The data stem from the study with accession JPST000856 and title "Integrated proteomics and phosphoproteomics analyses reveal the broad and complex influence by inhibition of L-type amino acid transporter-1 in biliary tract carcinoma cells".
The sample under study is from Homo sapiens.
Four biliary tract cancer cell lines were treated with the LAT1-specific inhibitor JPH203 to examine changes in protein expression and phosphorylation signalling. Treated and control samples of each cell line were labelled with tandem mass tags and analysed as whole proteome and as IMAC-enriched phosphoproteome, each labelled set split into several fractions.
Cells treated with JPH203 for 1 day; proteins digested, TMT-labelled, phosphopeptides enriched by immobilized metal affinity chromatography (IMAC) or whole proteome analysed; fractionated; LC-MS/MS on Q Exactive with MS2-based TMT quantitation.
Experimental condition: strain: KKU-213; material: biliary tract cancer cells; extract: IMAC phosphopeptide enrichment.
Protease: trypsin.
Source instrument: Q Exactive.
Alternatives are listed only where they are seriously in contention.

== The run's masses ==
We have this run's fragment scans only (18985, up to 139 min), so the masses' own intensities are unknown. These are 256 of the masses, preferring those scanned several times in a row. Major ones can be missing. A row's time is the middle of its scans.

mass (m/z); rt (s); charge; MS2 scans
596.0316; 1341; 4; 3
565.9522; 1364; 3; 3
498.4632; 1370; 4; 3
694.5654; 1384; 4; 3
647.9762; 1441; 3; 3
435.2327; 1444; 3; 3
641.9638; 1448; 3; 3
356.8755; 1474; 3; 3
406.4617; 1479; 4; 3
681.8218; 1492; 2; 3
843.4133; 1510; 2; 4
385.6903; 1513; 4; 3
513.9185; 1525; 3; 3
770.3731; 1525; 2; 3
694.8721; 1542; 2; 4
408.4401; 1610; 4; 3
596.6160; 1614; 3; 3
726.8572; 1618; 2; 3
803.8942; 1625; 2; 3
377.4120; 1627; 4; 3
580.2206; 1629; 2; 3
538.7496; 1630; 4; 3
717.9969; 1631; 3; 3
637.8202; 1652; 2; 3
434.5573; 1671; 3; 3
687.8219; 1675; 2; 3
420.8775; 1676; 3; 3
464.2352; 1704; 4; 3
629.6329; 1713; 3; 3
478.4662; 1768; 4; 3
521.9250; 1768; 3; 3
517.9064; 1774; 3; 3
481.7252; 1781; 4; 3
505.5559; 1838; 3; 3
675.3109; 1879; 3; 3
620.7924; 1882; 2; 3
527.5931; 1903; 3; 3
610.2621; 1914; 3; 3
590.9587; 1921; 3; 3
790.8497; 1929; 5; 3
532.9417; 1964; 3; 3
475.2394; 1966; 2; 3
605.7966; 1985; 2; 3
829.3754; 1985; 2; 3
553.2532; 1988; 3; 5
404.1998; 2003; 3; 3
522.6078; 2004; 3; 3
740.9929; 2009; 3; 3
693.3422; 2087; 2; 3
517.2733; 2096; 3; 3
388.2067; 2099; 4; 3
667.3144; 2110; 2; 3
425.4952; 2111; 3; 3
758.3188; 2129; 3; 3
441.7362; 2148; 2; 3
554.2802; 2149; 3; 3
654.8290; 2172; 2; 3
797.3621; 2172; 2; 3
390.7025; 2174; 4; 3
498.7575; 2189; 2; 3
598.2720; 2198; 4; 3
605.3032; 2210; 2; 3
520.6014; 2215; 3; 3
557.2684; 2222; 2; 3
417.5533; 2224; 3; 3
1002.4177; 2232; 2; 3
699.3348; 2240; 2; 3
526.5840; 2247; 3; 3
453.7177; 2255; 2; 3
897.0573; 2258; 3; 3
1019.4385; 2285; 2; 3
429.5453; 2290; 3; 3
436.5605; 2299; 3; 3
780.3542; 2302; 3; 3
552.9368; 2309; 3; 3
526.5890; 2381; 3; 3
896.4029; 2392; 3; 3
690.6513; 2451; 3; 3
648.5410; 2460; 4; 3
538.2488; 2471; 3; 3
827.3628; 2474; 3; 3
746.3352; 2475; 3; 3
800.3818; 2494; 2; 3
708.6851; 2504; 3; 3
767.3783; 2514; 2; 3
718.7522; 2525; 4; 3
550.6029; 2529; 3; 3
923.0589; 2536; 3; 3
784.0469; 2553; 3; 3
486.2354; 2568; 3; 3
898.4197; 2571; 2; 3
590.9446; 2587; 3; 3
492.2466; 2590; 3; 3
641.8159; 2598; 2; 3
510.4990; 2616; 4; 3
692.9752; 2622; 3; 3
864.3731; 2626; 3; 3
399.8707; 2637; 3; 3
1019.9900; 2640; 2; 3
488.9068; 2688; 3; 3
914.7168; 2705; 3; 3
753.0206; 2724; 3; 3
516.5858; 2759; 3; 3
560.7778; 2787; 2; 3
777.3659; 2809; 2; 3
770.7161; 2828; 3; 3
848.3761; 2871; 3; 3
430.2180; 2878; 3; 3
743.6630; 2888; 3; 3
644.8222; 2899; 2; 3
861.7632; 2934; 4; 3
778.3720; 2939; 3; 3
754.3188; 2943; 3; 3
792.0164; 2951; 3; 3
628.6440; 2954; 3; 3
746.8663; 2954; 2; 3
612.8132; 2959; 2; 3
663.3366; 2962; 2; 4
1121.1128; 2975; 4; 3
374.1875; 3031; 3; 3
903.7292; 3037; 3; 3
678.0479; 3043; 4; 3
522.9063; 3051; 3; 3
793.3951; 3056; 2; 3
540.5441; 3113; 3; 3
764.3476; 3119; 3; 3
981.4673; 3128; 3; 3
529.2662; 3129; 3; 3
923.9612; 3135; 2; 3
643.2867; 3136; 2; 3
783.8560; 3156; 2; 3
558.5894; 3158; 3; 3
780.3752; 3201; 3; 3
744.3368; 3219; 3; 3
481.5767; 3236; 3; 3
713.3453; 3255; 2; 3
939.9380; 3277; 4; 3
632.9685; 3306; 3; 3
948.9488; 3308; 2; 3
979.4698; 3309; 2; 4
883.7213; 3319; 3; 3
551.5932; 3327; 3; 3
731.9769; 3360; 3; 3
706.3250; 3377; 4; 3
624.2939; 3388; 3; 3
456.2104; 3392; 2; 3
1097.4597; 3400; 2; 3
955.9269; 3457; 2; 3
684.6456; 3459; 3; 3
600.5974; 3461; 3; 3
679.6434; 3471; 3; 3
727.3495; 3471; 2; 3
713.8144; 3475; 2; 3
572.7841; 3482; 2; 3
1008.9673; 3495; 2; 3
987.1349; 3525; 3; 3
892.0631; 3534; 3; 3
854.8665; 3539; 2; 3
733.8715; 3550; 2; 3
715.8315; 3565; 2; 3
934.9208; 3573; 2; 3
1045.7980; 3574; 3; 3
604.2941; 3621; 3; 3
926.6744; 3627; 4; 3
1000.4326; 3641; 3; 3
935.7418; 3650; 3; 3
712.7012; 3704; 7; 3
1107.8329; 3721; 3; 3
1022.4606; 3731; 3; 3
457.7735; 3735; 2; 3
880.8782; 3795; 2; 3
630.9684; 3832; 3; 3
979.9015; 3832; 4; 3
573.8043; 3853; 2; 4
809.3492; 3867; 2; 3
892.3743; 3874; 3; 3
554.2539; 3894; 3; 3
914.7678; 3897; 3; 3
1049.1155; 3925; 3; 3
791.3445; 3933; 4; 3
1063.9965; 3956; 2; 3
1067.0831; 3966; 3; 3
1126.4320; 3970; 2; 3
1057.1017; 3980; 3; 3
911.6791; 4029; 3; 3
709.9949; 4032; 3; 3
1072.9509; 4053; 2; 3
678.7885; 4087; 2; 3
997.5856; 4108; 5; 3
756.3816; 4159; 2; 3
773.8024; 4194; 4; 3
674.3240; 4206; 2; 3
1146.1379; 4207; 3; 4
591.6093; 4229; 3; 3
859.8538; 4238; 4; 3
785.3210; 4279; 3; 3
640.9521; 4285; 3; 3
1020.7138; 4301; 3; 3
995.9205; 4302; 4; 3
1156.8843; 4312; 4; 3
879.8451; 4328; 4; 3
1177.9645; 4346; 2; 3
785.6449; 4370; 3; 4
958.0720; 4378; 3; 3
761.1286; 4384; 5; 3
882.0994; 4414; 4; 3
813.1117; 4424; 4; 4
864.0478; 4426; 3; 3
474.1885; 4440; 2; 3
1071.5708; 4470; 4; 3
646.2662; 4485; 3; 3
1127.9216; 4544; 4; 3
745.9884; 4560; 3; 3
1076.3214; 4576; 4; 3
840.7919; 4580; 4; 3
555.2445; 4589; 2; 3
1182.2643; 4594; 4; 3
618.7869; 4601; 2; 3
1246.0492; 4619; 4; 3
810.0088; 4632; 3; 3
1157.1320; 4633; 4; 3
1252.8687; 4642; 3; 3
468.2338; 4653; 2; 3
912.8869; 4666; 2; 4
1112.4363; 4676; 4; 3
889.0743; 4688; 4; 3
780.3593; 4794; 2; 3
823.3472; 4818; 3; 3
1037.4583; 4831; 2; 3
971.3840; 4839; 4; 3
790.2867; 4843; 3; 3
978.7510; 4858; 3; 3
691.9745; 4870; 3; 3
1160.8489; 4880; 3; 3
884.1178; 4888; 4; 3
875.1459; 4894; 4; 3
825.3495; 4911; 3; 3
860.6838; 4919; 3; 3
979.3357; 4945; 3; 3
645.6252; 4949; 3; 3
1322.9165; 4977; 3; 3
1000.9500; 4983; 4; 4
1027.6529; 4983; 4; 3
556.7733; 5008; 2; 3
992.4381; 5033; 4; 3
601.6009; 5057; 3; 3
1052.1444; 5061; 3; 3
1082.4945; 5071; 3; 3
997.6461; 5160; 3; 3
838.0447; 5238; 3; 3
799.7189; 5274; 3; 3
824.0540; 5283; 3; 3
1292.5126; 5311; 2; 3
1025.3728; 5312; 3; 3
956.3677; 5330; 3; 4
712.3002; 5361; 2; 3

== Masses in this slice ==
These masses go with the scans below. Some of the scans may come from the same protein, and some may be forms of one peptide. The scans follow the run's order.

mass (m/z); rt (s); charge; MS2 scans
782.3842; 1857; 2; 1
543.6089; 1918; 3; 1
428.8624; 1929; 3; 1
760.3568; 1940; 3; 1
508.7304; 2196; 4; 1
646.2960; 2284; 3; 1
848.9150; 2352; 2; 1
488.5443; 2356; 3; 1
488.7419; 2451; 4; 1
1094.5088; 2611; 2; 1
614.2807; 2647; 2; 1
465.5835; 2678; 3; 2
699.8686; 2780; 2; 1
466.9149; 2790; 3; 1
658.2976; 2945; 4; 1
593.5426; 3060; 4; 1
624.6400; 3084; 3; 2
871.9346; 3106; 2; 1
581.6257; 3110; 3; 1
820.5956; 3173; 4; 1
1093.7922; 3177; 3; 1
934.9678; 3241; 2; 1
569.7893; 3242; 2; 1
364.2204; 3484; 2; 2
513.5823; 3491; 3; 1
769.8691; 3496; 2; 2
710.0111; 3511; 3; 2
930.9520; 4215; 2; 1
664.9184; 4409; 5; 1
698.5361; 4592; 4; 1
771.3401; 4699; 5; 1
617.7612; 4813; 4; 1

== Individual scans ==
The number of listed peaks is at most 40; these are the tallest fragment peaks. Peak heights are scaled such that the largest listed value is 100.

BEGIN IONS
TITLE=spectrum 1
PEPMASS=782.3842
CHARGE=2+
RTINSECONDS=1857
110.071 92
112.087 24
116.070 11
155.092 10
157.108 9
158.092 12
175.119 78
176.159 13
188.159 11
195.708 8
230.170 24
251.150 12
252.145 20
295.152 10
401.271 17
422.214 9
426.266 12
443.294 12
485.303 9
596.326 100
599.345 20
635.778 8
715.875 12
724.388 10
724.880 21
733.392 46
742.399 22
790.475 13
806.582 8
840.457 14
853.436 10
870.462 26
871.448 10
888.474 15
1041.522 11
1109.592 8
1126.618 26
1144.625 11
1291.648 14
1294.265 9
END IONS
Putative IDs:
- (tmt)-GRS(ph)SVGN(deam)GNLHR (prob. 70%)
Source protein: Plakophilin-2 (PKP2, Q99959), if the peptide is right
Annotation:
y5 596.326
imm. H 110.071
y1 175.119
precursor-H3PO4++ 733.392
b7-H3PO4 870.462
imm. R-NH3 112.087
intact tag 230.170
b4-H3PO4 599.345
b11-H3PO4 1291.648
y1-NH3 158.092
b2 443.294
internal LH 251.150
b2-NH3 426.266
b9-H3PO4 1041.522
y2-NH3 295.152
y1-H2O 157.108
internal GNLH 422.214

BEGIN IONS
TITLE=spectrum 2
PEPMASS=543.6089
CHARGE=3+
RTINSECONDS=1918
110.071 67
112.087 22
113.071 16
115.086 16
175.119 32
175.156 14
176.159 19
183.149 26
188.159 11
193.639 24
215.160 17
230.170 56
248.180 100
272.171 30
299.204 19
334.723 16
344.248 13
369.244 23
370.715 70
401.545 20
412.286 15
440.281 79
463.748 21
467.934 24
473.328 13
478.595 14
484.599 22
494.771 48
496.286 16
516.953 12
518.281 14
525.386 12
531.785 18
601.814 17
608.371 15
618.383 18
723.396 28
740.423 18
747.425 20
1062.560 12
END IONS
Putative IDs:
- (tmt)-RAPADEGHRPLT(ph) (prob. 90%)
Source protein: Small integral membrane protein 13 (SMIM13, P0DJ93)
Annotation:
b2-NH3 440.281
b5++ 370.715
imm. H 110.071
intact tag 230.170
b5-NH3 723.396
b1++ 193.639
imm. R-NH3 112.087
b7++ 463.748
b5 740.423
b9-NH3++ 601.814
b4-NH3 608.371

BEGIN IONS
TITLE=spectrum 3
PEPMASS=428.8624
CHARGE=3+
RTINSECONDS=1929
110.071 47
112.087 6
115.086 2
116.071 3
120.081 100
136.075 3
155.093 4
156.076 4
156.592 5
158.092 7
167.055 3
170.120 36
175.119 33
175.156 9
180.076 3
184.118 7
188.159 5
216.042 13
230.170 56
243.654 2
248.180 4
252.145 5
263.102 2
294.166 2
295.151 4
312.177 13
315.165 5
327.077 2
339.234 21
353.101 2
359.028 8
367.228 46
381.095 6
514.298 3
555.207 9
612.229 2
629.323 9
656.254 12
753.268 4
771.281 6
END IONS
Putative IDs:
- (tmt)-HFDTY(ph)HR (prob. 99%)
Source protein: Plakophilin-2 (PKP2, Q99959)
Annotation:
imm. F 120.081
intact tag 230.170
imm. H 110.071
b1 367.228
y1 175.119
a1 339.234
imm. Y(ph) 216.042
y2 312.177
y4 656.254
y3 555.207
b3 629.323
b1++ 184.118
y1-NH3 158.092
internal Y(ph)H 381.095
y5 771.281
imm. R-NH3 112.087
b3++ 315.165
y2++ 156.592
y2-NH3 295.151
y5-H2O 753.268
imm. Y 136.075
b2 514.298
internal Y(ph)H-CO 353.101
y2-H2O 294.166
internal FD 263.102

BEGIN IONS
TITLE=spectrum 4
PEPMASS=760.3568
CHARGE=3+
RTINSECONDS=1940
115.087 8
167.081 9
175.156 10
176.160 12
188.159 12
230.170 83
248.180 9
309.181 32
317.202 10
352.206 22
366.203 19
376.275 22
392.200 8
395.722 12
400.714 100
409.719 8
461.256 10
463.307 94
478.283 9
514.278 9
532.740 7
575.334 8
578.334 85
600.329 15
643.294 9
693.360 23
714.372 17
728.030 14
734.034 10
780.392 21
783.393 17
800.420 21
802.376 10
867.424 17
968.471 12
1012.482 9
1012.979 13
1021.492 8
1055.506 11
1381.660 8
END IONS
Putative IDs:
- (tmt)-SSGRNSPSAAST(ph)SSN(deam)DSK(tmt) (prob. 90%)
Source protein: Arginine-glutamic acid dipeptide repeats protein (RERE, Q9P2R6)
Annotation:
b6-H2O++ 400.714
y2 463.307
y3 578.334
intact tag 230.170
b4++ 309.181
y4 693.360
y1 376.275
b6-H2O 800.420
y5 780.392
b5++ 366.203
b5-NH3 714.372
y6 867.424
b4-NH3 600.329
b3 461.256
b1 317.202
b15-H3PO4++ 802.376
b6++ 409.719

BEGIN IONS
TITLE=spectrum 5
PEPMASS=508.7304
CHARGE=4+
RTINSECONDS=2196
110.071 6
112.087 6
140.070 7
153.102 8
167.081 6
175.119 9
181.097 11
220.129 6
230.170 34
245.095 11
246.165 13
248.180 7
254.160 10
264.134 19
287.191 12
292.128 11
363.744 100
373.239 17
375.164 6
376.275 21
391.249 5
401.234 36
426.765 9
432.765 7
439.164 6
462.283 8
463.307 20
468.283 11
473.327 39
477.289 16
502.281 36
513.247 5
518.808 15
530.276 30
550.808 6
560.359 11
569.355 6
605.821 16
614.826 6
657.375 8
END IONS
Putative IDs: not identified

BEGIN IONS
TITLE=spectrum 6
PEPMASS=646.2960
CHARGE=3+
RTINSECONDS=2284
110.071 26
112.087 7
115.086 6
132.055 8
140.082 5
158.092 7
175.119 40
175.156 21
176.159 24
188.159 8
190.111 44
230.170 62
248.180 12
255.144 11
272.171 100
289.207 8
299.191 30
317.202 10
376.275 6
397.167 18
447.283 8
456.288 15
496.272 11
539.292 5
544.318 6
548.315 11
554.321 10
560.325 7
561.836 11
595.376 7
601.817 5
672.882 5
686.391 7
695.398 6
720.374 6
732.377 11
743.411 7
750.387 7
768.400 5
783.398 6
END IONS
Putative IDs:
- (tmt)-S(ph)PAK(tmt)S(ph)PNPST(ph)PR (prob. 70%)
- (tmt)-S(ph)PAK(tmt)S(ph)PNPS(ph)TPR (prob. 15%)
These differ only in where the modification sits.
Source protein: Ribosomal L1 domain-containing protein 1 (RSL1D1, O76021)
Annotation (best match):
y2 272.171
intact tag 230.170
y1 175.119
b1 397.167
y2-NH3 255.144
b5-H3PO4++ 496.272
y1-NH3 158.092
imm. R-NH3 112.087
y7-H3PO4 750.387
b7-H3PO4++ 601.817
y5-H3PO4 539.292

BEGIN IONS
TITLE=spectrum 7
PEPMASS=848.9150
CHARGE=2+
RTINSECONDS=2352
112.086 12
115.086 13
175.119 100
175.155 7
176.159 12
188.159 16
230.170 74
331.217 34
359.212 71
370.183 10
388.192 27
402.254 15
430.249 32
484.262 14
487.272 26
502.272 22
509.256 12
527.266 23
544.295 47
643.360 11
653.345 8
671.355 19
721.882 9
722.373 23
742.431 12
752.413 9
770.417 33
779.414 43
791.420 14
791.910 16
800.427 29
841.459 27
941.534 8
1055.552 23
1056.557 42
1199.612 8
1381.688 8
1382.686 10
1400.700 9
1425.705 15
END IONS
Putative IDs:
- (tmt)-EAGPSVAVDSS(ph)GRR (prob. 60%)
- (tmt)-EAGPSVAVDS(ph)SGRR (prob. 40%)
These differ only in where the modification sits.
Source protein: Plakophilin-2 (PKP2, Q99959)
Annotation (best match):
y1 175.119
intact tag 230.170
b1 359.212
y5-H3PO4 544.295
y2 331.217
b6 770.417
b2 430.249
b7 841.459
b3 487.272
b9 1055.552
b5 671.355
a2 402.254
a6 742.431
imm. R-NH3 112.086
a5 643.360
b6-H2O 752.413
b5-H2O 653.345

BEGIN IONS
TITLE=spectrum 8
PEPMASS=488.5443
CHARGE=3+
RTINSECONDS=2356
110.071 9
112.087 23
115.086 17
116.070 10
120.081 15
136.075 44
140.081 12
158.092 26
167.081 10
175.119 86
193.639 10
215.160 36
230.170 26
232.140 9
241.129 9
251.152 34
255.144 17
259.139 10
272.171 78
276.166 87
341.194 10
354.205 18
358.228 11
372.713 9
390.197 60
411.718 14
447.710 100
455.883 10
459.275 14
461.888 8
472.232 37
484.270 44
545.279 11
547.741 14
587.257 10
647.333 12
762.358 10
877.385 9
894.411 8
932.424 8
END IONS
Putative IDs:
- (tmt)-RDYDDMS(ph)PR (prob. 99%)
Source protein: Heterogeneous nuclear ribonucleoprotein K (HNRNPK, P61978)
Annotation:
b5++ 447.710
y1 175.119
y2 272.171
b4++ 390.197
imm. Y 136.075
b2-NH3 484.270
y4-H3PO4 472.232
b2++ 251.152
intact tag 230.170
y1-NH3 158.092
imm. R-NH3 112.087
y2-NH3 255.144
b7-H3PO4++ 547.741
b3-NH3 647.333
b4-NH3 762.358
y5-H3PO4 587.257
b1++ 193.639
precursor-H3PO4+++ 455.883
y3-H3PO4 341.194
b5-NH3 877.385
b5 894.411

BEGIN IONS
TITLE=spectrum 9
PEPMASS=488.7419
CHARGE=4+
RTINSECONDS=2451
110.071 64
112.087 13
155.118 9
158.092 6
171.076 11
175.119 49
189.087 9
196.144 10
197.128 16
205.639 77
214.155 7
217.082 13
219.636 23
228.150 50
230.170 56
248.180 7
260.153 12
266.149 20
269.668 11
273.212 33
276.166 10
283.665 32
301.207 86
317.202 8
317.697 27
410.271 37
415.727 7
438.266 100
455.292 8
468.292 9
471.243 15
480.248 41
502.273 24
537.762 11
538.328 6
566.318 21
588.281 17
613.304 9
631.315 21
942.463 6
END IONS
Putative IDs:
- (tmt)-AHQITDES(ph)LESTRR (prob. 98%)
Source protein: Synaptosomal-associated protein 23 (SNAP23, O00161)
Annotation:
b2 438.266
b1 301.207
imm. H 110.071
intact tag 230.170
y1 175.119
y8-H3PO4++ 480.248
a2 410.271
a1 273.212
b3++ 283.665
y4-NH3 502.273
b2++ 219.636
y5-NH3 631.315
b3 566.318
y10-H3PO4++ 588.281
imm. R-NH3 112.087
internal TD 217.082
y4++ 260.153
y9-H3PO4++ 537.762
internal ST-H2O 171.076
internal ST 189.087
y7-H3PO4++ 415.727
y1-NH3 158.092
a3 538.328

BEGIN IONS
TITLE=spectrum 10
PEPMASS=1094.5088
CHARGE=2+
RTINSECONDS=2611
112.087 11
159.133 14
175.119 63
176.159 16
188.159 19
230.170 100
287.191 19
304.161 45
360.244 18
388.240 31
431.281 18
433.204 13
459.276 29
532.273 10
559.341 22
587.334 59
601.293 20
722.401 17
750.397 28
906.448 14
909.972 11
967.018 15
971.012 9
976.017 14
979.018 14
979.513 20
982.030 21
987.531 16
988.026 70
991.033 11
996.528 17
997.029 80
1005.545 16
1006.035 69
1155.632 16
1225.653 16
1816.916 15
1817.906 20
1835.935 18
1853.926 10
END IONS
Putative IDs:
- (tmt)-GTAQYSS(ph)QK(tmt)S(ph)VEER (prob. 50%)
- (tmt)-GTAQYS(ph)SQK(tmt)S(ph)VEER (prob. 45%)
These differ only in where the modification sits.
Source protein: Plakophilin-2 (PKP2, Q99959)
Annotation (best match):
intact tag 230.170
y1 175.119
b4 587.334
y2 304.161
b2 388.240
b3 459.276
b5 750.397
a4 559.341
y5-H3PO4 601.293
b1 287.191
a3 431.281
a2 360.244
a5 722.401
b7-H3PO4 906.448
y3 433.204
imm. R-NH3 112.087
y4 532.273

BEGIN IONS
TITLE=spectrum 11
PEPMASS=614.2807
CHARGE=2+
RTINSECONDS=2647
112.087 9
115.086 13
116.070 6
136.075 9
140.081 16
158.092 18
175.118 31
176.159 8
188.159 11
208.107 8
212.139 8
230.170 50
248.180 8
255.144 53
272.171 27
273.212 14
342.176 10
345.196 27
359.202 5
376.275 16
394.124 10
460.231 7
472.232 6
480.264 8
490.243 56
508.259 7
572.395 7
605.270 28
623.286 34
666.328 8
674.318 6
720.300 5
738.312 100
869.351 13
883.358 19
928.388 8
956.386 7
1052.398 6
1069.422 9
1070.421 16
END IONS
Putative IDs:
- (tmt)-DYDDMSPR (prob. 99%)
Source protein: Heterogeneous nuclear ribonucleoprotein K (HNRNPK, P61978)
Annotation:
b4 738.312
y4 490.243
y2-NH3 255.144
intact tag 230.170
b3 623.286
y1 175.118
y5 605.270
y2 272.171
b1 345.196
y7 883.358
y1-NH3 158.092
b5 869.351
internal YDD 394.124
y3-NH3 342.176
imm. R-NH3 112.087
imm. Y 136.075
a6 928.388
a2 480.264
b6 956.386
b2 508.259
y4-H2O 472.232
y3 359.202
y6 720.300

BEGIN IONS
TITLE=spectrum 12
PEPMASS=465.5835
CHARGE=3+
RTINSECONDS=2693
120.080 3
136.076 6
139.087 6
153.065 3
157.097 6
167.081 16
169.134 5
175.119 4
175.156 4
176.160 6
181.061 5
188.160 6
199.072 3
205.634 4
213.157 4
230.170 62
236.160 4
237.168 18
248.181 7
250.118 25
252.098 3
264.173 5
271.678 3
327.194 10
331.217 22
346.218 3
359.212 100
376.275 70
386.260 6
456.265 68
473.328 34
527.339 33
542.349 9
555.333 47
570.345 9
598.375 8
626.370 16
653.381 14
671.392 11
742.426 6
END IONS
Putative IDs:
- (tmt)-EPVAES(ph)PK(tmt) (prob. 99%)
Source protein: Leukocyte receptor cluster member 8 (LENG8, Q96PV6)
Annotation:
b1 359.212
y1 376.275
b2 456.265
intact tag 230.170
b3 555.333
y2 473.328
a3 527.339
a1 331.217
y2++ 237.168
b4 626.370
y4-H3PO4 671.392
y3-H3PO4 542.349
a4 598.375
y5-H3PO4 742.426
y3-H3PO4++ 271.678

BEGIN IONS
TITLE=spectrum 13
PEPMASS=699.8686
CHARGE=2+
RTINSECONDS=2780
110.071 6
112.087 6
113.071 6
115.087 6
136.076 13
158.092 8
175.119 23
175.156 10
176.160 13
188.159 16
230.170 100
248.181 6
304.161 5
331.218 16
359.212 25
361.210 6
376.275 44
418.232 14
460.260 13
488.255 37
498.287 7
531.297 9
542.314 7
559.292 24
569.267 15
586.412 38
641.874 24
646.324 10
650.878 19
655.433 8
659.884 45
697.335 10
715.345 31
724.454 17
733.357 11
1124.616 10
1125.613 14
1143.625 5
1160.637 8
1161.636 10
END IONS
Putative IDs:
- (tmt)-EEASS(ph)PLK(tmt) (prob. 99%)
Source protein: Arginine-glutamic acid dipeptide repeats protein (RERE, Q9P2R6)
Annotation:
intact tag 230.170
y1 376.275
y3 586.412
b2 488.255
b5-H3PO4 715.345
b1 359.212
b3 559.292
precursor-H3PO4++ 650.878
a1 331.218
a2 460.260
b4 646.324
a3 531.297
y4-H3PO4 655.433

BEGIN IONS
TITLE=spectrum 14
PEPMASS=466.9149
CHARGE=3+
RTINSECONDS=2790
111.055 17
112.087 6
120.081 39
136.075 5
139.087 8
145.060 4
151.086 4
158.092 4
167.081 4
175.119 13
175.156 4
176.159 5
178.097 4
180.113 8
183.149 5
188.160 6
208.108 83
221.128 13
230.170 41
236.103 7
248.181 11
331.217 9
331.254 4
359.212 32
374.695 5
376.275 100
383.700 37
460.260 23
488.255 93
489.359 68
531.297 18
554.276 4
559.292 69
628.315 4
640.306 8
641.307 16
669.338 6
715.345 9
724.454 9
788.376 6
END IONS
The same neutral mass as scan 13, in a different charge state and at about the same time. Recurring here: scan 13's b1, b2, b3 and y1.
Putative IDs:
- (tmt)-EEASS(ph)PLK(tmt) (prob. 80%)
- (tmt)-EEAS(ph)SPLK(tmt) (prob. 20%)
These differ only in where the modification sits.
Source protein: Arginine-glutamic acid dipeptide repeats protein (RERE, Q9P2R6)
Annotation (best match):
y1 376.275
b2 488.255
b3 559.292
y2 489.359
intact tag 230.170
b1 359.212
a2 460.260
a3 531.297
a1 331.217
b5-H3PO4 715.345
b4-H2O 628.315

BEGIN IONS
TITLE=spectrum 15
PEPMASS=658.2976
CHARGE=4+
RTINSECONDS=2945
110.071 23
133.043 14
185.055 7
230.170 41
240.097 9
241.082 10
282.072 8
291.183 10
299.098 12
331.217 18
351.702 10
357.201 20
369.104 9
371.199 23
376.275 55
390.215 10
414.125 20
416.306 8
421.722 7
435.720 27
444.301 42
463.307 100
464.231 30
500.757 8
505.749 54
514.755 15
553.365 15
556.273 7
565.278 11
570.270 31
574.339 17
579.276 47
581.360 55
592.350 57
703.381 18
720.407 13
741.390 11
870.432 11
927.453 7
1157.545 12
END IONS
Putative IDs:
- (tmt)-TLHC(cam)EGTEINS(ph)DDEQESK(tmt) (prob. 95%)
Source protein: Condensin complex subunit 3 (NCAPG, Q9BPX3)
Annotation:
y2 463.307
y3 592.350
b3 581.360
y1 376.275
b7-H2O++ 505.749
b8++ 579.276
b2 444.301
intact tag 230.170
b8-H2O++ 570.270
b6++ 464.231
b5++ 435.720
b4++ 371.199
imm. H 110.071
b1 331.217
y4-NH3 703.381
y3-H2O 574.339
a3 553.365
b7++ 514.755
imm. C(cam) 133.043
y4 720.407
b8 1157.545
b5 870.432
b4 741.390
b3++ 291.183
y4-H2O++ 351.702
a2 416.306
b6 927.453

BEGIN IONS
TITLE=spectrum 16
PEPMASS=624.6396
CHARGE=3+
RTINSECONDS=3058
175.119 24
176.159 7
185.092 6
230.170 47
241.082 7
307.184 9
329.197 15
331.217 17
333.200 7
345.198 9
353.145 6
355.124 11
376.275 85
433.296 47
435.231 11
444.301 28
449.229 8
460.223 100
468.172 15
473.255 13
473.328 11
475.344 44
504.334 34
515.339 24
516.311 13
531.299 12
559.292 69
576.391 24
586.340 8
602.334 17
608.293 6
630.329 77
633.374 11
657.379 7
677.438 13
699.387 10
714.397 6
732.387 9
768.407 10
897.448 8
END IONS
Putative IDs:
- (tmt)-DDVAPES(ph)GDTTVK(tmt) (prob. 98%)
Source protein: Ribosomal L1 domain-containing protein 1 (RSL1D1, O76021)
Annotation:
b2 460.223
y1 376.275
b4 630.329
b3 559.292
intact tag 230.170
y2 475.344
y3 576.391
a4 602.334
y4 677.438
a3 531.299
b1 345.198

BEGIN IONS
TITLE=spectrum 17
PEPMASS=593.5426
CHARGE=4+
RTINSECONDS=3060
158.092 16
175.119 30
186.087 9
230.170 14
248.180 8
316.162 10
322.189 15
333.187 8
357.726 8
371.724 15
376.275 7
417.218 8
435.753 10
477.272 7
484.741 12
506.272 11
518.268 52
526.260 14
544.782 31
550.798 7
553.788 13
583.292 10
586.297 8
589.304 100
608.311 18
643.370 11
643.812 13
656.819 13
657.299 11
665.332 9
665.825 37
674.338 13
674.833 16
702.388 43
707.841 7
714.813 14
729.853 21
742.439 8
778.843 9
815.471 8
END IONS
Putative IDs:
- (tmt)-S(ph)RTSVQTEDDQLIAGQSAR (prob. 45%)
- (tmt)-SRTS(ph)VQTEDDQLIAGQSAR (prob. 35%)
- (tmt)-SRT(ph)SVQTEDDQLIAGQSAR (prob. 20%)
These differ only in where the modification sits.
Source protein: Catenin alpha-1 (CTNNA1, P35221) (or a close relative)
Annotation (best match):
y6 589.304
y5 518.268
y7 702.388
b10-H3PO4++ 665.825
y1 175.119
b11-H3PO4++ 729.853
b9-H3PO4++ 608.311
y1-NH3 158.092
b4-H3PO4++ 322.189
b5-H3PO4++ 371.724
intact tag 230.170
b10++ 714.813
b7-H2O++ 526.260
b6++ 484.741
b9++ 657.299
b4-H3PO4 643.370
y3-NH3 316.162
b6-H3PO4++ 435.753
internal GQ 186.087
b11++ 778.843
y3 333.187
b5-H3PO4 742.439
y8 815.471
b8-H3PO4++ 550.798

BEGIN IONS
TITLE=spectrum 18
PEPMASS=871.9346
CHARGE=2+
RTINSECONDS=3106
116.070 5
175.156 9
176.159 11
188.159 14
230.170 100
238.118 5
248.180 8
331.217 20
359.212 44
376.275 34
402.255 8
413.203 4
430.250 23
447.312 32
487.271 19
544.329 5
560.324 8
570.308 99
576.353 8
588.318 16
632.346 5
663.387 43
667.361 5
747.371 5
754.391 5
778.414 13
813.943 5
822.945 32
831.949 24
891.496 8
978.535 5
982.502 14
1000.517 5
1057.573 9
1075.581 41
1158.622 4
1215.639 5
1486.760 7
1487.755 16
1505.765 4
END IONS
Putative IDs:
- (tmt)-EAGT(ph)PSLDSEAK(tmt) (prob. 90%)
- (tmt)-EAGTPS(ph)LDSEAK(tmt) (prob. 10%)
These differ only in where the modification sits.
Source protein: B-cell CLL/lymphoma 9-like protein (BCL9L, Q86UU0)
Annotation (best match):
intact tag 230.170
b4-H3PO4 570.308
b1 359.212
y4 663.387
y8 1075.581
y1 376.275
y2 447.312
precursor-H3PO4++ 822.945
b2 430.250
a1 331.217
b3 487.271
b8-H3PO4 982.502
y5 778.414
y8-H2O 1057.573
a2 402.255
y6 891.496
y3 576.353
y7 978.535
b6-H3PO4 754.391
y10-H3PO4 1215.639
b5-H3PO4 667.361
internal PSLD 413.203
y9-H3PO4 1158.622

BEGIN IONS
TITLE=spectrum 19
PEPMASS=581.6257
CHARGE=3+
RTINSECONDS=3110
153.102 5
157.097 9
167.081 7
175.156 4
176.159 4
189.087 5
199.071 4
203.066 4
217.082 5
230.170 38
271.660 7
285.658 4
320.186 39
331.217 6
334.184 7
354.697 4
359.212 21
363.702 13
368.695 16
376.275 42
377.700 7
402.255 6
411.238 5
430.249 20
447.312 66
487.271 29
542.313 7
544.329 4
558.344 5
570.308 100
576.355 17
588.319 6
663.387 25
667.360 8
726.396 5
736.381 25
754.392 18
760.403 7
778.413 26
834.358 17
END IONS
The same neutral mass as scan 18, at another charge and at about the same time. The peaks in common include scan 18's b1, b2, b3, y1, y2, y3, y4 and y5.
Putative IDs:
- (tmt)-EAGT(ph)PSLDSEAK(tmt) (prob. 90%)
- (tmt)-EAGTPS(ph)LDSEAK(tmt) (prob. 5%)
These differ only in where the modification sits.
Source protein: B-cell CLL/lymphoma 9-like protein (BCL9L, Q86UU0)
Annotation (best match):
b4-H3PO4 570.308
y2 447.312
y1 376.275
intact tag 230.170
b3 487.271
y5 778.413
y4 663.387
b1 359.212
b2 430.249
b6-H3PO4 754.392
b6-H2O 834.358
y3 576.355
b5-H3PO4 667.360
y5-H2O 760.403
a1 331.217
a2 402.255
y3-H2O 558.344
internal SE-CO 189.087
internal SE 217.082
internal SE-H2O 199.071
internal DS 203.066

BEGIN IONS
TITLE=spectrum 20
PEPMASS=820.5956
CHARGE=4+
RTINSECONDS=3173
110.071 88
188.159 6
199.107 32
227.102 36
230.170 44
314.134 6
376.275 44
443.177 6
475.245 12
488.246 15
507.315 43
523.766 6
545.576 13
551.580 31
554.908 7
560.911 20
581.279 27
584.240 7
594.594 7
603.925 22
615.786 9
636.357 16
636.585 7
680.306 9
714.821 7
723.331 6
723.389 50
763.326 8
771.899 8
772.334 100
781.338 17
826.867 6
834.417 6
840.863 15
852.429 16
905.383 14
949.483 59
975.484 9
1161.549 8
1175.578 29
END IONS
Putative IDs:
- (tmt)-RC(cam)QTAEADS(ph)ES(ph)DHEVPEPESEMK(tmt) (prob. 99%)
Source protein: Condensin complex subunit 3 (NCAPG, Q9BPX3)
Annotation:
imm. H 110.071
y6 949.483
y4 723.389
y1 376.275
intact tag 230.170
y2 507.315
internal PE 227.102
internal PE-CO 199.107
y8 1175.578
b8++ 581.279
y5 852.429
y3 636.357
b6++ 488.246
y6++ 475.245
b6 975.484
b10-H3PO4++ 680.306
b9-H3PO4++ 615.786
b8 1161.549
y5-H2O 834.417
b7++ 523.766
internal PES 314.134
internal EPES 443.177

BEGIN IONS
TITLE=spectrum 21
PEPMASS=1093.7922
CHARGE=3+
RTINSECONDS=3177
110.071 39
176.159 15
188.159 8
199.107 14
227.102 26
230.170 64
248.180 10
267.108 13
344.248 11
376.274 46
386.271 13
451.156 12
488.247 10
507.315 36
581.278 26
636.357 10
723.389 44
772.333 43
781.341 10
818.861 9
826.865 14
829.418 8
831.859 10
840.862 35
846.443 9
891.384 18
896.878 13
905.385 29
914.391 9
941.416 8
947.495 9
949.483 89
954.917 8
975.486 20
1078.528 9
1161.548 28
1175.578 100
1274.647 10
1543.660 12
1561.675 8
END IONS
The same neutral mass as scan 20, at another charge and at about the same time. Shared peaks include scan 20's b8, b8++, y1, y2, y3, y4, y6 and y8.
Putative IDs:
- (tmt)-RC(cam)QTAEADS(ph)ES(ph)DHEVPEPESEMK(tmt) (prob. 99%)
Source protein: Condensin complex subunit 3 (NCAPG, Q9BPX3)
Annotation:
y8 1175.578
y6 949.483
intact tag 230.170
y1 376.274
y4 723.389
imm. H 110.071
y2 507.315
b8 1161.548
internal PE 227.102
b8++ 581.278
b6 975.486
internal PE-CO 199.107
internal HE 267.108
b1 386.271
y3 636.357
y9 1274.647
b6++ 488.247
b5 846.443
a6 947.495
y7 1078.528
b5-NH3 829.418

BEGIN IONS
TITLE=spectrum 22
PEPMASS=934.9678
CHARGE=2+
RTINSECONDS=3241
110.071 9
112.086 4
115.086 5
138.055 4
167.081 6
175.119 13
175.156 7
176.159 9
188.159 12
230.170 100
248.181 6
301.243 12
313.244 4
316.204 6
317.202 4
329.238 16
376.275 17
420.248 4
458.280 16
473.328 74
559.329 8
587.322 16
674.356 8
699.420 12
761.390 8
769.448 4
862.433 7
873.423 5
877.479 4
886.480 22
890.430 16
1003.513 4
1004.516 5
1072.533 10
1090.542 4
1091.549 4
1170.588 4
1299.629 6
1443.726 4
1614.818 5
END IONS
Putative IDs:
- (tmt)-VEESSEIS(ph)PEPK(tmt) (prob. 99%)
Source protein: Ubiquitin carboxyl-terminal hydrolase 1 (USP1, O94782)
Annotation:
intact tag 230.170
y2 473.328
y1 376.275
b3 587.322
b1 329.238
b6 890.430
b2 458.280
a1 301.243
y4 699.420
b8-H3PO4 1072.533
b5 761.390
b4 674.356
a3 559.329
a6 862.433
b7 isotope 1004.516
y7-H2O isotope 1091.549
b7 1003.513
y7-H2O 1090.542

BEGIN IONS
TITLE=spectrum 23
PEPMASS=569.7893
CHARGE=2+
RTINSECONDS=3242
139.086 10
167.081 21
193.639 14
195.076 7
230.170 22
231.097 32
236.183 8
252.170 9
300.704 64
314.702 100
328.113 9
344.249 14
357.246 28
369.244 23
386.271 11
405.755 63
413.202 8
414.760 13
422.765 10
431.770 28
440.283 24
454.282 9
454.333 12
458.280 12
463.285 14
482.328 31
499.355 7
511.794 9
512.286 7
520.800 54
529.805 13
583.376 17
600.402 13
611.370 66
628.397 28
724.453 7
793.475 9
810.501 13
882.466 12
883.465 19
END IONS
Putative IDs:
- (tmt)-RLEIS(ph)PD (prob. 95%)
Source protein: Plakophilin-2 (PKP2, Q99959) (or a close relative)
Annotation:
b3-NH3 611.370
b5-H3PO4++ 405.755
precursor-H3PO4++ 520.800
y2 231.097
b2-NH3 482.328
b3 628.397
intact tag 230.170
b5-H3PO4 810.501
a3 600.402
b1 386.271
b6-H3PO4++ 454.282
y4-H3PO4 413.202
b2 499.355
b4-NH3 724.453

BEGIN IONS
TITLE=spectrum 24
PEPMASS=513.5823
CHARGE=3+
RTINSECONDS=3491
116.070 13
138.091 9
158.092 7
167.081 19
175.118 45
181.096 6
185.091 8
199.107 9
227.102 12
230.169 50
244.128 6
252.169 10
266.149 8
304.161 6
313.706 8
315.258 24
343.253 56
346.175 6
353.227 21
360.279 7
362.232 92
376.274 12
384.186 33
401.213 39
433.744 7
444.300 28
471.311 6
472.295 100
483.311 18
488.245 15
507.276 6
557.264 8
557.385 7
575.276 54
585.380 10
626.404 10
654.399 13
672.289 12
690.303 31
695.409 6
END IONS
Putative IDs:
- (tmt)-LEIS(ph)PDSSPER (prob. 99%)
Source protein: Plakophilin-2 (PKP2, Q99959)
Annotation:
b2 472.295
b1 343.253
y5 575.276
intact tag 230.169
y1 175.118
y3 401.213
y3-NH3 384.186
y6 690.303
a2 444.300
a1 315.258
internal SP-H2O 167.081
y4 488.245
b4-H3PO4 654.399
y6-H2O 672.289
internal PE 227.102
b3 585.380
internal PE-CO 199.107
y5-H2O 557.264
internal SP 185.091
y1-NH3 158.092
a3 557.385
y2 304.161

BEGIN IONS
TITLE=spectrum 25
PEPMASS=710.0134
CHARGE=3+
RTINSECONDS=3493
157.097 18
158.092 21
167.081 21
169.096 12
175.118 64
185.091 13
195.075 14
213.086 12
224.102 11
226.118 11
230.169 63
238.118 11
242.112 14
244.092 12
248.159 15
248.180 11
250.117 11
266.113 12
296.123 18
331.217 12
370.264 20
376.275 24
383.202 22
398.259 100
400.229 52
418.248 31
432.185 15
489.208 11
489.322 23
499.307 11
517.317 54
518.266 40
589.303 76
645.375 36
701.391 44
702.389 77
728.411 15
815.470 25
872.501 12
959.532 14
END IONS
Putative IDs:
- (tmt)-TSVQT(ph)EDDQLIAGQSAR (prob. 90%)
Source protein: Catenin alpha-1 (CTNNA1, P35221) (or a close relative)
Annotation:
y7 702.389
y6 589.303
y1 175.118
intact tag 230.169
b3 517.317
y5 518.266
b4 645.375
b2 418.248
y8 815.470
a3 489.322
y1-NH3 158.092
b5-H3PO4 728.411
internal DQ 244.092
b1 331.217
b3-H2O 499.307

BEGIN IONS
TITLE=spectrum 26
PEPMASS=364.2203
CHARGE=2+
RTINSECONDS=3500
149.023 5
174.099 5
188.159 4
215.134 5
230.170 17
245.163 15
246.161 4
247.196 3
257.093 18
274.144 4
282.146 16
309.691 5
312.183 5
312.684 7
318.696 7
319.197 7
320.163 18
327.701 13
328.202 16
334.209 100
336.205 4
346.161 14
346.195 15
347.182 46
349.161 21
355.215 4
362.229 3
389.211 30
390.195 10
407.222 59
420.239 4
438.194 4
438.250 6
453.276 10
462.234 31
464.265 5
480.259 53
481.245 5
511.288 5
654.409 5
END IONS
Putative IDs: no peptide assigned

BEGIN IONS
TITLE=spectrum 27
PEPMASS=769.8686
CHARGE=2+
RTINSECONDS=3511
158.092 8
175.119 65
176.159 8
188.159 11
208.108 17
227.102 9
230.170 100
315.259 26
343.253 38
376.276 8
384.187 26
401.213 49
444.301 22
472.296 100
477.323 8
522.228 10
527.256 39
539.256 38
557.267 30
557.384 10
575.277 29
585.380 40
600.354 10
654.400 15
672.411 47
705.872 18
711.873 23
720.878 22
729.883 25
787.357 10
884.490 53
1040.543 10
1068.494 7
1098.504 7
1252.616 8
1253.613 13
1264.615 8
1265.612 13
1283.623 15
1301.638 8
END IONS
Same neutral mass as scan 24, in a different charge state and at about the same time. A modification may sit on another residue here, which would move the fragments between the two sites. Shared peaks include scan 24's b1, b2, b3, y1 and y3.
Putative IDs:
- (tmt)-LEISPDSS(ph)PER (prob. 90%)
- (tmt)-LEISPDS(ph)SPER (prob. 5%)
These differ only in where the modification sits.
Source protein: Plakophilin-2 (PKP2, Q99959)
Annotation (best match):
b2 472.296
intact tag 230.170
y1 175.119
b6 884.490
y3 401.213
b4 672.411
b3 585.380
b1 343.253
y5-H3PO4 557.267
a1 315.259
y3-NH3 384.187
precursor-H3PO4++ 720.878
a2 444.301
b4-H2O 654.400
a3 557.384
b8-H3PO4 1040.543
internal PE 227.102
y1-NH3 158.092
y10-H3PO4 1098.504

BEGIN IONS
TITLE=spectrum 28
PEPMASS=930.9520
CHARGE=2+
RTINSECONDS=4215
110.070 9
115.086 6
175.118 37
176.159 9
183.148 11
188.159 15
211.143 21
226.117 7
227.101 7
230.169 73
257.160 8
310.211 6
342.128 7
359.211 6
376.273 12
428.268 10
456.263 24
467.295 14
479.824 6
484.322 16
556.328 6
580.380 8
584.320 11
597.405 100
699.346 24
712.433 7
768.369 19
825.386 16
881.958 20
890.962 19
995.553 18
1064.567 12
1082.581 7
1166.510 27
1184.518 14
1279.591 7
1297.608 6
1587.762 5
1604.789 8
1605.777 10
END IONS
Putative IDs:
- (tmt)-PEQDS(ph)GPEDLPLVR (prob. 99%)
Source protein: Retinoblastoma-associated protein (RB1, P06400)
Annotation:
y5 597.405
intact tag 230.169
y1 175.118
b9-H3PO4 1166.510
b2 456.263
b4 699.346
internal LP 211.143
precursor-H3PO4++ 881.958
b5-H3PO4 768.369
y9 995.553
y4 484.322
b6-H3PO4 825.386
y4-NH3 467.295
y10-H3PO4 1064.567
internal LP-CO 183.148
b3 584.320
a2 428.268
y2-NH3 257.160
y5-NH3 580.380
internal PED 342.128
y6 712.433
internal PE 227.101
b10-H3PO4 1279.591
internal PLV 310.211
a3 556.328

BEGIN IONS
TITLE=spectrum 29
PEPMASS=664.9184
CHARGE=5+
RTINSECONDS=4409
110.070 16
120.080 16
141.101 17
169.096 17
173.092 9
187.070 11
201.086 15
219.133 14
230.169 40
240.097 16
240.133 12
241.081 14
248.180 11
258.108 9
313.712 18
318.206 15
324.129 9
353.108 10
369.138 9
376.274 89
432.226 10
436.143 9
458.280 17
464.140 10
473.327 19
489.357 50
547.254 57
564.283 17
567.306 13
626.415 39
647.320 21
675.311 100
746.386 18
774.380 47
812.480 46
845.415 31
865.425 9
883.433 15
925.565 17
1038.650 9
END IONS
Putative IDs:
- (tmt)-DSDQVAQSDGEES(ph)PAAEEQLLGEHIK(tmt) (prob. 65%)
- (tmt)-DSDQVAQS(ph)DGEESPAAEEQLLGEHIK(tmt) (prob. 25%)
These differ only in where the modification sits.
Source protein: Protein transport protein Sec31A (SEC31A, O94979)
Annotation (best match):
b4 675.311
y1 376.274
b3 547.254
y2 489.357
b5 774.380
y5 812.480
intact tag 230.169
y3 626.415
b6 845.415
a4 647.320
a5 746.386
y3++ 313.712
internal PA 169.096
y6 925.565
internal PA-CO 141.101
imm. H 110.070
internal EQ-H2O 240.097
internal AE 201.086
internal PAA 240.133
internal GE 187.070
b2 432.226
internal GEH 324.129
internal EQ 258.108
y7 1038.650
internal AE-CO 173.092

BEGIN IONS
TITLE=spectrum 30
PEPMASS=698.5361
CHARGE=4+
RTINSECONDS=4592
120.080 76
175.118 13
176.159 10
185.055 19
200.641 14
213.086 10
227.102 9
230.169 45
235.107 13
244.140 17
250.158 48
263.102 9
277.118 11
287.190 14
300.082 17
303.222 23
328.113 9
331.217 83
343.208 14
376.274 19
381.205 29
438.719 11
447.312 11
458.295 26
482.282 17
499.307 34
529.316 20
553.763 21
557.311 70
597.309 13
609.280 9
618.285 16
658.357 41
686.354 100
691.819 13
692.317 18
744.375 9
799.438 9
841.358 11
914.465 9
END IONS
Putative IDs:
- (tmt)-TPEELDDS(ph)DFETEDFDVRS(ph)R (prob. 99%)
Source protein: Catenin alpha-1 (CTNNA1, P35221)
Annotation:
b4 686.354
b1 331.217
imm. F 120.080
b3 557.311
y4-H3PO4++ 250.158
intact tag 230.169
a4 658.357
y4-H3PO4 499.307
y6-H3PO4++ 381.205
a1 303.222
y9-H3PO4++ 553.763
a3 529.316
y11-H3PO4++ isotope 692.317
y2-H3PO4 244.140
y10-H3PO4++ 618.285
y1 175.118
internal DF-CO 235.107
y11-H3PO4++ 691.819
y7-H3PO4++ 438.719
internal FE 277.118
b6 914.465
b5 799.438
internal DF 263.102
internal PE 227.102

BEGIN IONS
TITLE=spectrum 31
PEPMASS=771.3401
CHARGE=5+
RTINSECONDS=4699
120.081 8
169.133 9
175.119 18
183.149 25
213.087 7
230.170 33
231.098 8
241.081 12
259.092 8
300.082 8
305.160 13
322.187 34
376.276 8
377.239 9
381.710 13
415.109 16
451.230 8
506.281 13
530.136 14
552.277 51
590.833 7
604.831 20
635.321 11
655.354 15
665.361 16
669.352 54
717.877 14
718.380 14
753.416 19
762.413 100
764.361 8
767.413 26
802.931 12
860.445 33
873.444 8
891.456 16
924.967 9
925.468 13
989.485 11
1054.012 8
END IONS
Putative IDs:
- (tmt)-FEEESK(tmt)EPVADEEEEDS(ph)DDDVEPITEFR (prob. 99%)
Source protein: Methylosome subunit pICln (CLNS1A, P54105)
Annotation:
y6 762.413
b7++ 669.352
y4 552.277
y2 322.187
b11++ 860.445
intact tag 230.170
b9++ 767.413
b6++ 604.831
y1 175.119
y7 891.456
y5 665.361
b8++ isotope 718.380
b8++ 717.877
b12++ isotope 925.468
b2 506.281
y2-NH3 305.160
y6++ 381.710
internal EE-H2O 241.081
b10++ 802.931
b3 635.321
b13++ 989.485
b12++ 924.967
b1 377.239
internal TE 231.098
internal EE 259.092
y7-H2O 873.444
b4 764.361
imm. F 120.081
b14++ 1054.012
y3 451.230
internal TE-H2O 213.087

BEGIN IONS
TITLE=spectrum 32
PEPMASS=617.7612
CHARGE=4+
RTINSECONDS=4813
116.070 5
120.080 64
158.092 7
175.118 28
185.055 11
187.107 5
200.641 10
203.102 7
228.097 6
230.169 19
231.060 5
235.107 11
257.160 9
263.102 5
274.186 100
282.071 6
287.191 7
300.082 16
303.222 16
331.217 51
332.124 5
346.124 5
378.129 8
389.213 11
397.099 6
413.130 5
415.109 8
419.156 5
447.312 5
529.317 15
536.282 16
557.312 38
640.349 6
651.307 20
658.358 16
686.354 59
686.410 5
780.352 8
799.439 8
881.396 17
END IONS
Compared with scan 30, the neutral mass is about 323.10 Da lighter. The peaks in common include scan 30's b1, b3, b4, b5 and y1.
Putative IDs:
- (tmt)-TPEELDDS(ph)DFETEDFDVR (prob. 98%)
Source protein: Catenin alpha-1 (CTNNA1, P35221)
Annotation:
y2 274.186
imm. F 120.080
b4 686.354
b1 331.217
b3 557.312
y1 175.118
y5 651.307
intact tag 230.169
y7 881.396
a1 303.222
y4 536.282
a4 658.358
a3 529.317
internal DF-CO 235.107
y3 389.213
y2-NH3 257.160
y6 780.352
b5 799.439
internal DFD 378.129
y1-NH3 158.092
internal DD 231.060
internal TED 346.124
internal DF 263.102

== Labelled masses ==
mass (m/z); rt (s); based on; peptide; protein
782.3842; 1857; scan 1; (tmt)-GRS(ph)SVGN(deam)GNLHR (uncertain); PKP2, if the peptide is right
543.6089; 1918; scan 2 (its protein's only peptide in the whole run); (tmt)-RAPADEGHRPLT(ph); SMIM13 (rests on one peptide)
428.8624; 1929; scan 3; (tmt)-HFDTY(ph)HR; PKP2
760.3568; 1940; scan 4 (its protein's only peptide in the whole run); (tmt)-SSGRNSPSAAST(ph)SSN(deam)DSK(tmt); RERE (rests on one peptide)
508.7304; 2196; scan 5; unlabelled; -
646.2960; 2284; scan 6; (tmt)-S(ph)PAK(tmt)S(ph)PNPST(ph)PR (site uncertain); RSL1D1
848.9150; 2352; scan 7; (tmt)-EAGPSVAVDSS(ph)GRR (site uncertain); PKP2
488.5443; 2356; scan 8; (tmt)-RDYDDMS(ph)PR; HNRNPK
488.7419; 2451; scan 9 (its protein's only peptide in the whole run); (tmt)-AHQITDES(ph)LESTRR; SNAP23 (rests on one peptide)
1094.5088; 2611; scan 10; (tmt)-GTAQYSS(ph)QK(tmt)S(ph)VEER (site uncertain); PKP2
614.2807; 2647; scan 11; (tmt)-DYDDMSPR; HNRNPK
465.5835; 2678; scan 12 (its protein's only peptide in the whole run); (tmt)-EPVAES(ph)PK(tmt); LENG8 (rests on one peptide)
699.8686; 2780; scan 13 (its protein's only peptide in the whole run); (tmt)-EEASS(ph)PLK(tmt); RERE (rests on one peptide)
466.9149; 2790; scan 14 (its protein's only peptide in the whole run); (tmt)-EEASS(ph)PLK(tmt) (site uncertain); RERE (rests on one peptide)
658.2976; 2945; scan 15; (tmt)-TLHC(cam)EGTEINS(ph)DDEQESK(tmt); NCAPG
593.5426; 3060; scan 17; (tmt)-S(ph)RTSVQTEDDQLIAGQSAR (site uncertain); CTNNA1 (or a close relative)
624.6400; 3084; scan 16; (tmt)-DDVAPES(ph)GDTTVK(tmt); RSL1D1
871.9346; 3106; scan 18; (tmt)-EAGT(ph)PSLDSEAK(tmt) (site uncertain); BCL9L
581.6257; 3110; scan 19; (tmt)-EAGT(ph)PSLDSEAK(tmt) (site uncertain); BCL9L
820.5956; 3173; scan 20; (tmt)-RC(cam)QTAEADS(ph)ES(ph)DHEVPEPESEMK(tmt); NCAPG
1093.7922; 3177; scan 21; (tmt)-RC(cam)QTAEADS(ph)ES(ph)DHEVPEPESEMK(tmt); NCAPG
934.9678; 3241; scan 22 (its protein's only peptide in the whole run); (tmt)-VEESSEIS(ph)PEPK(tmt); USP1 (rests on one peptide)
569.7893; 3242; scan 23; (tmt)-RLEIS(ph)PD; PKP2 (or a close relative)
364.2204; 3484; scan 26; unlabelled; -
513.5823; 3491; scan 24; (tmt)-LEIS(ph)PDSSPER; PKP2
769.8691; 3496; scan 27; (tmt)-LEISPDSS(ph)PER (site uncertain); PKP2
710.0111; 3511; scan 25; (tmt)-TSVQT(ph)EDDQLIAGQSAR; CTNNA1 (or a close relative)
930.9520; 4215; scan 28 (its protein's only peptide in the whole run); (tmt)-PEQDS(ph)GPEDLPLVR; RB1 (rests on one peptide)
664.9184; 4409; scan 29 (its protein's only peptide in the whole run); (tmt)-DSDQVAQSDGEES(ph)PAAEEQLLGEHIK(tmt) (site uncertain); SEC31A (rests on one peptide)
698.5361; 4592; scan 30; (tmt)-TPEELDDS(ph)DFETEDFDVRS(ph)R; CTNNA1
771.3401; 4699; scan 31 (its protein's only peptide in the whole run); (tmt)-FEEESK(tmt)EPVADEEEEDS(ph)DDDVEPITEFR; CLNS1A (rests on one peptide)
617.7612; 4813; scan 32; (tmt)-TPEELDDS(ph)DFETEDFDVR; CTNNA1

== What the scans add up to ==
- Scans 3, 7, 10, 23, 24 and 27: 5 peptides of Plakophilin-2 (PKP2, Q99959). These scans cover residues 126-139, 147-158, 213-219 and 303-316 of its 881 residues. 1 of the peptides could also come from a close relative. Scan 1 may belong here too.
- Scans 4, 13 and 14: 2 peptides of Arginine-glutamic acid dipeptide repeats protein (RERE, Q9P2R6). These scans cover residues 608-625 and 638-645 of its 1566 residues.
- Scans 6 and 16: 2 peptides of Ribosomal L1 domain-containing protein 1 (RSL1D1, O76021). These scans cover residues 319-331 and 392-403 of its 490 residues.
- Scans 8 and 11: 2 peptides of Heterogeneous nuclear ribonucleoprotein K (HNRNPK, P61978). These scans cover residues 278-286 of its 463 residues.
- Scans 15, 20 and 21: 2 peptides of Condensin complex subunit 3 (NCAPG, Q9BPX3). These scans cover residues 664-681 and 965-987 of its 1015 residues.
- Scans 17, 25, 30 and 32: 4 peptides of Catenin alpha-1 (CTNNA1, P35221). These scans cover residues 634-670 of its 906 residues. 2 of the peptides could also come from a close relative.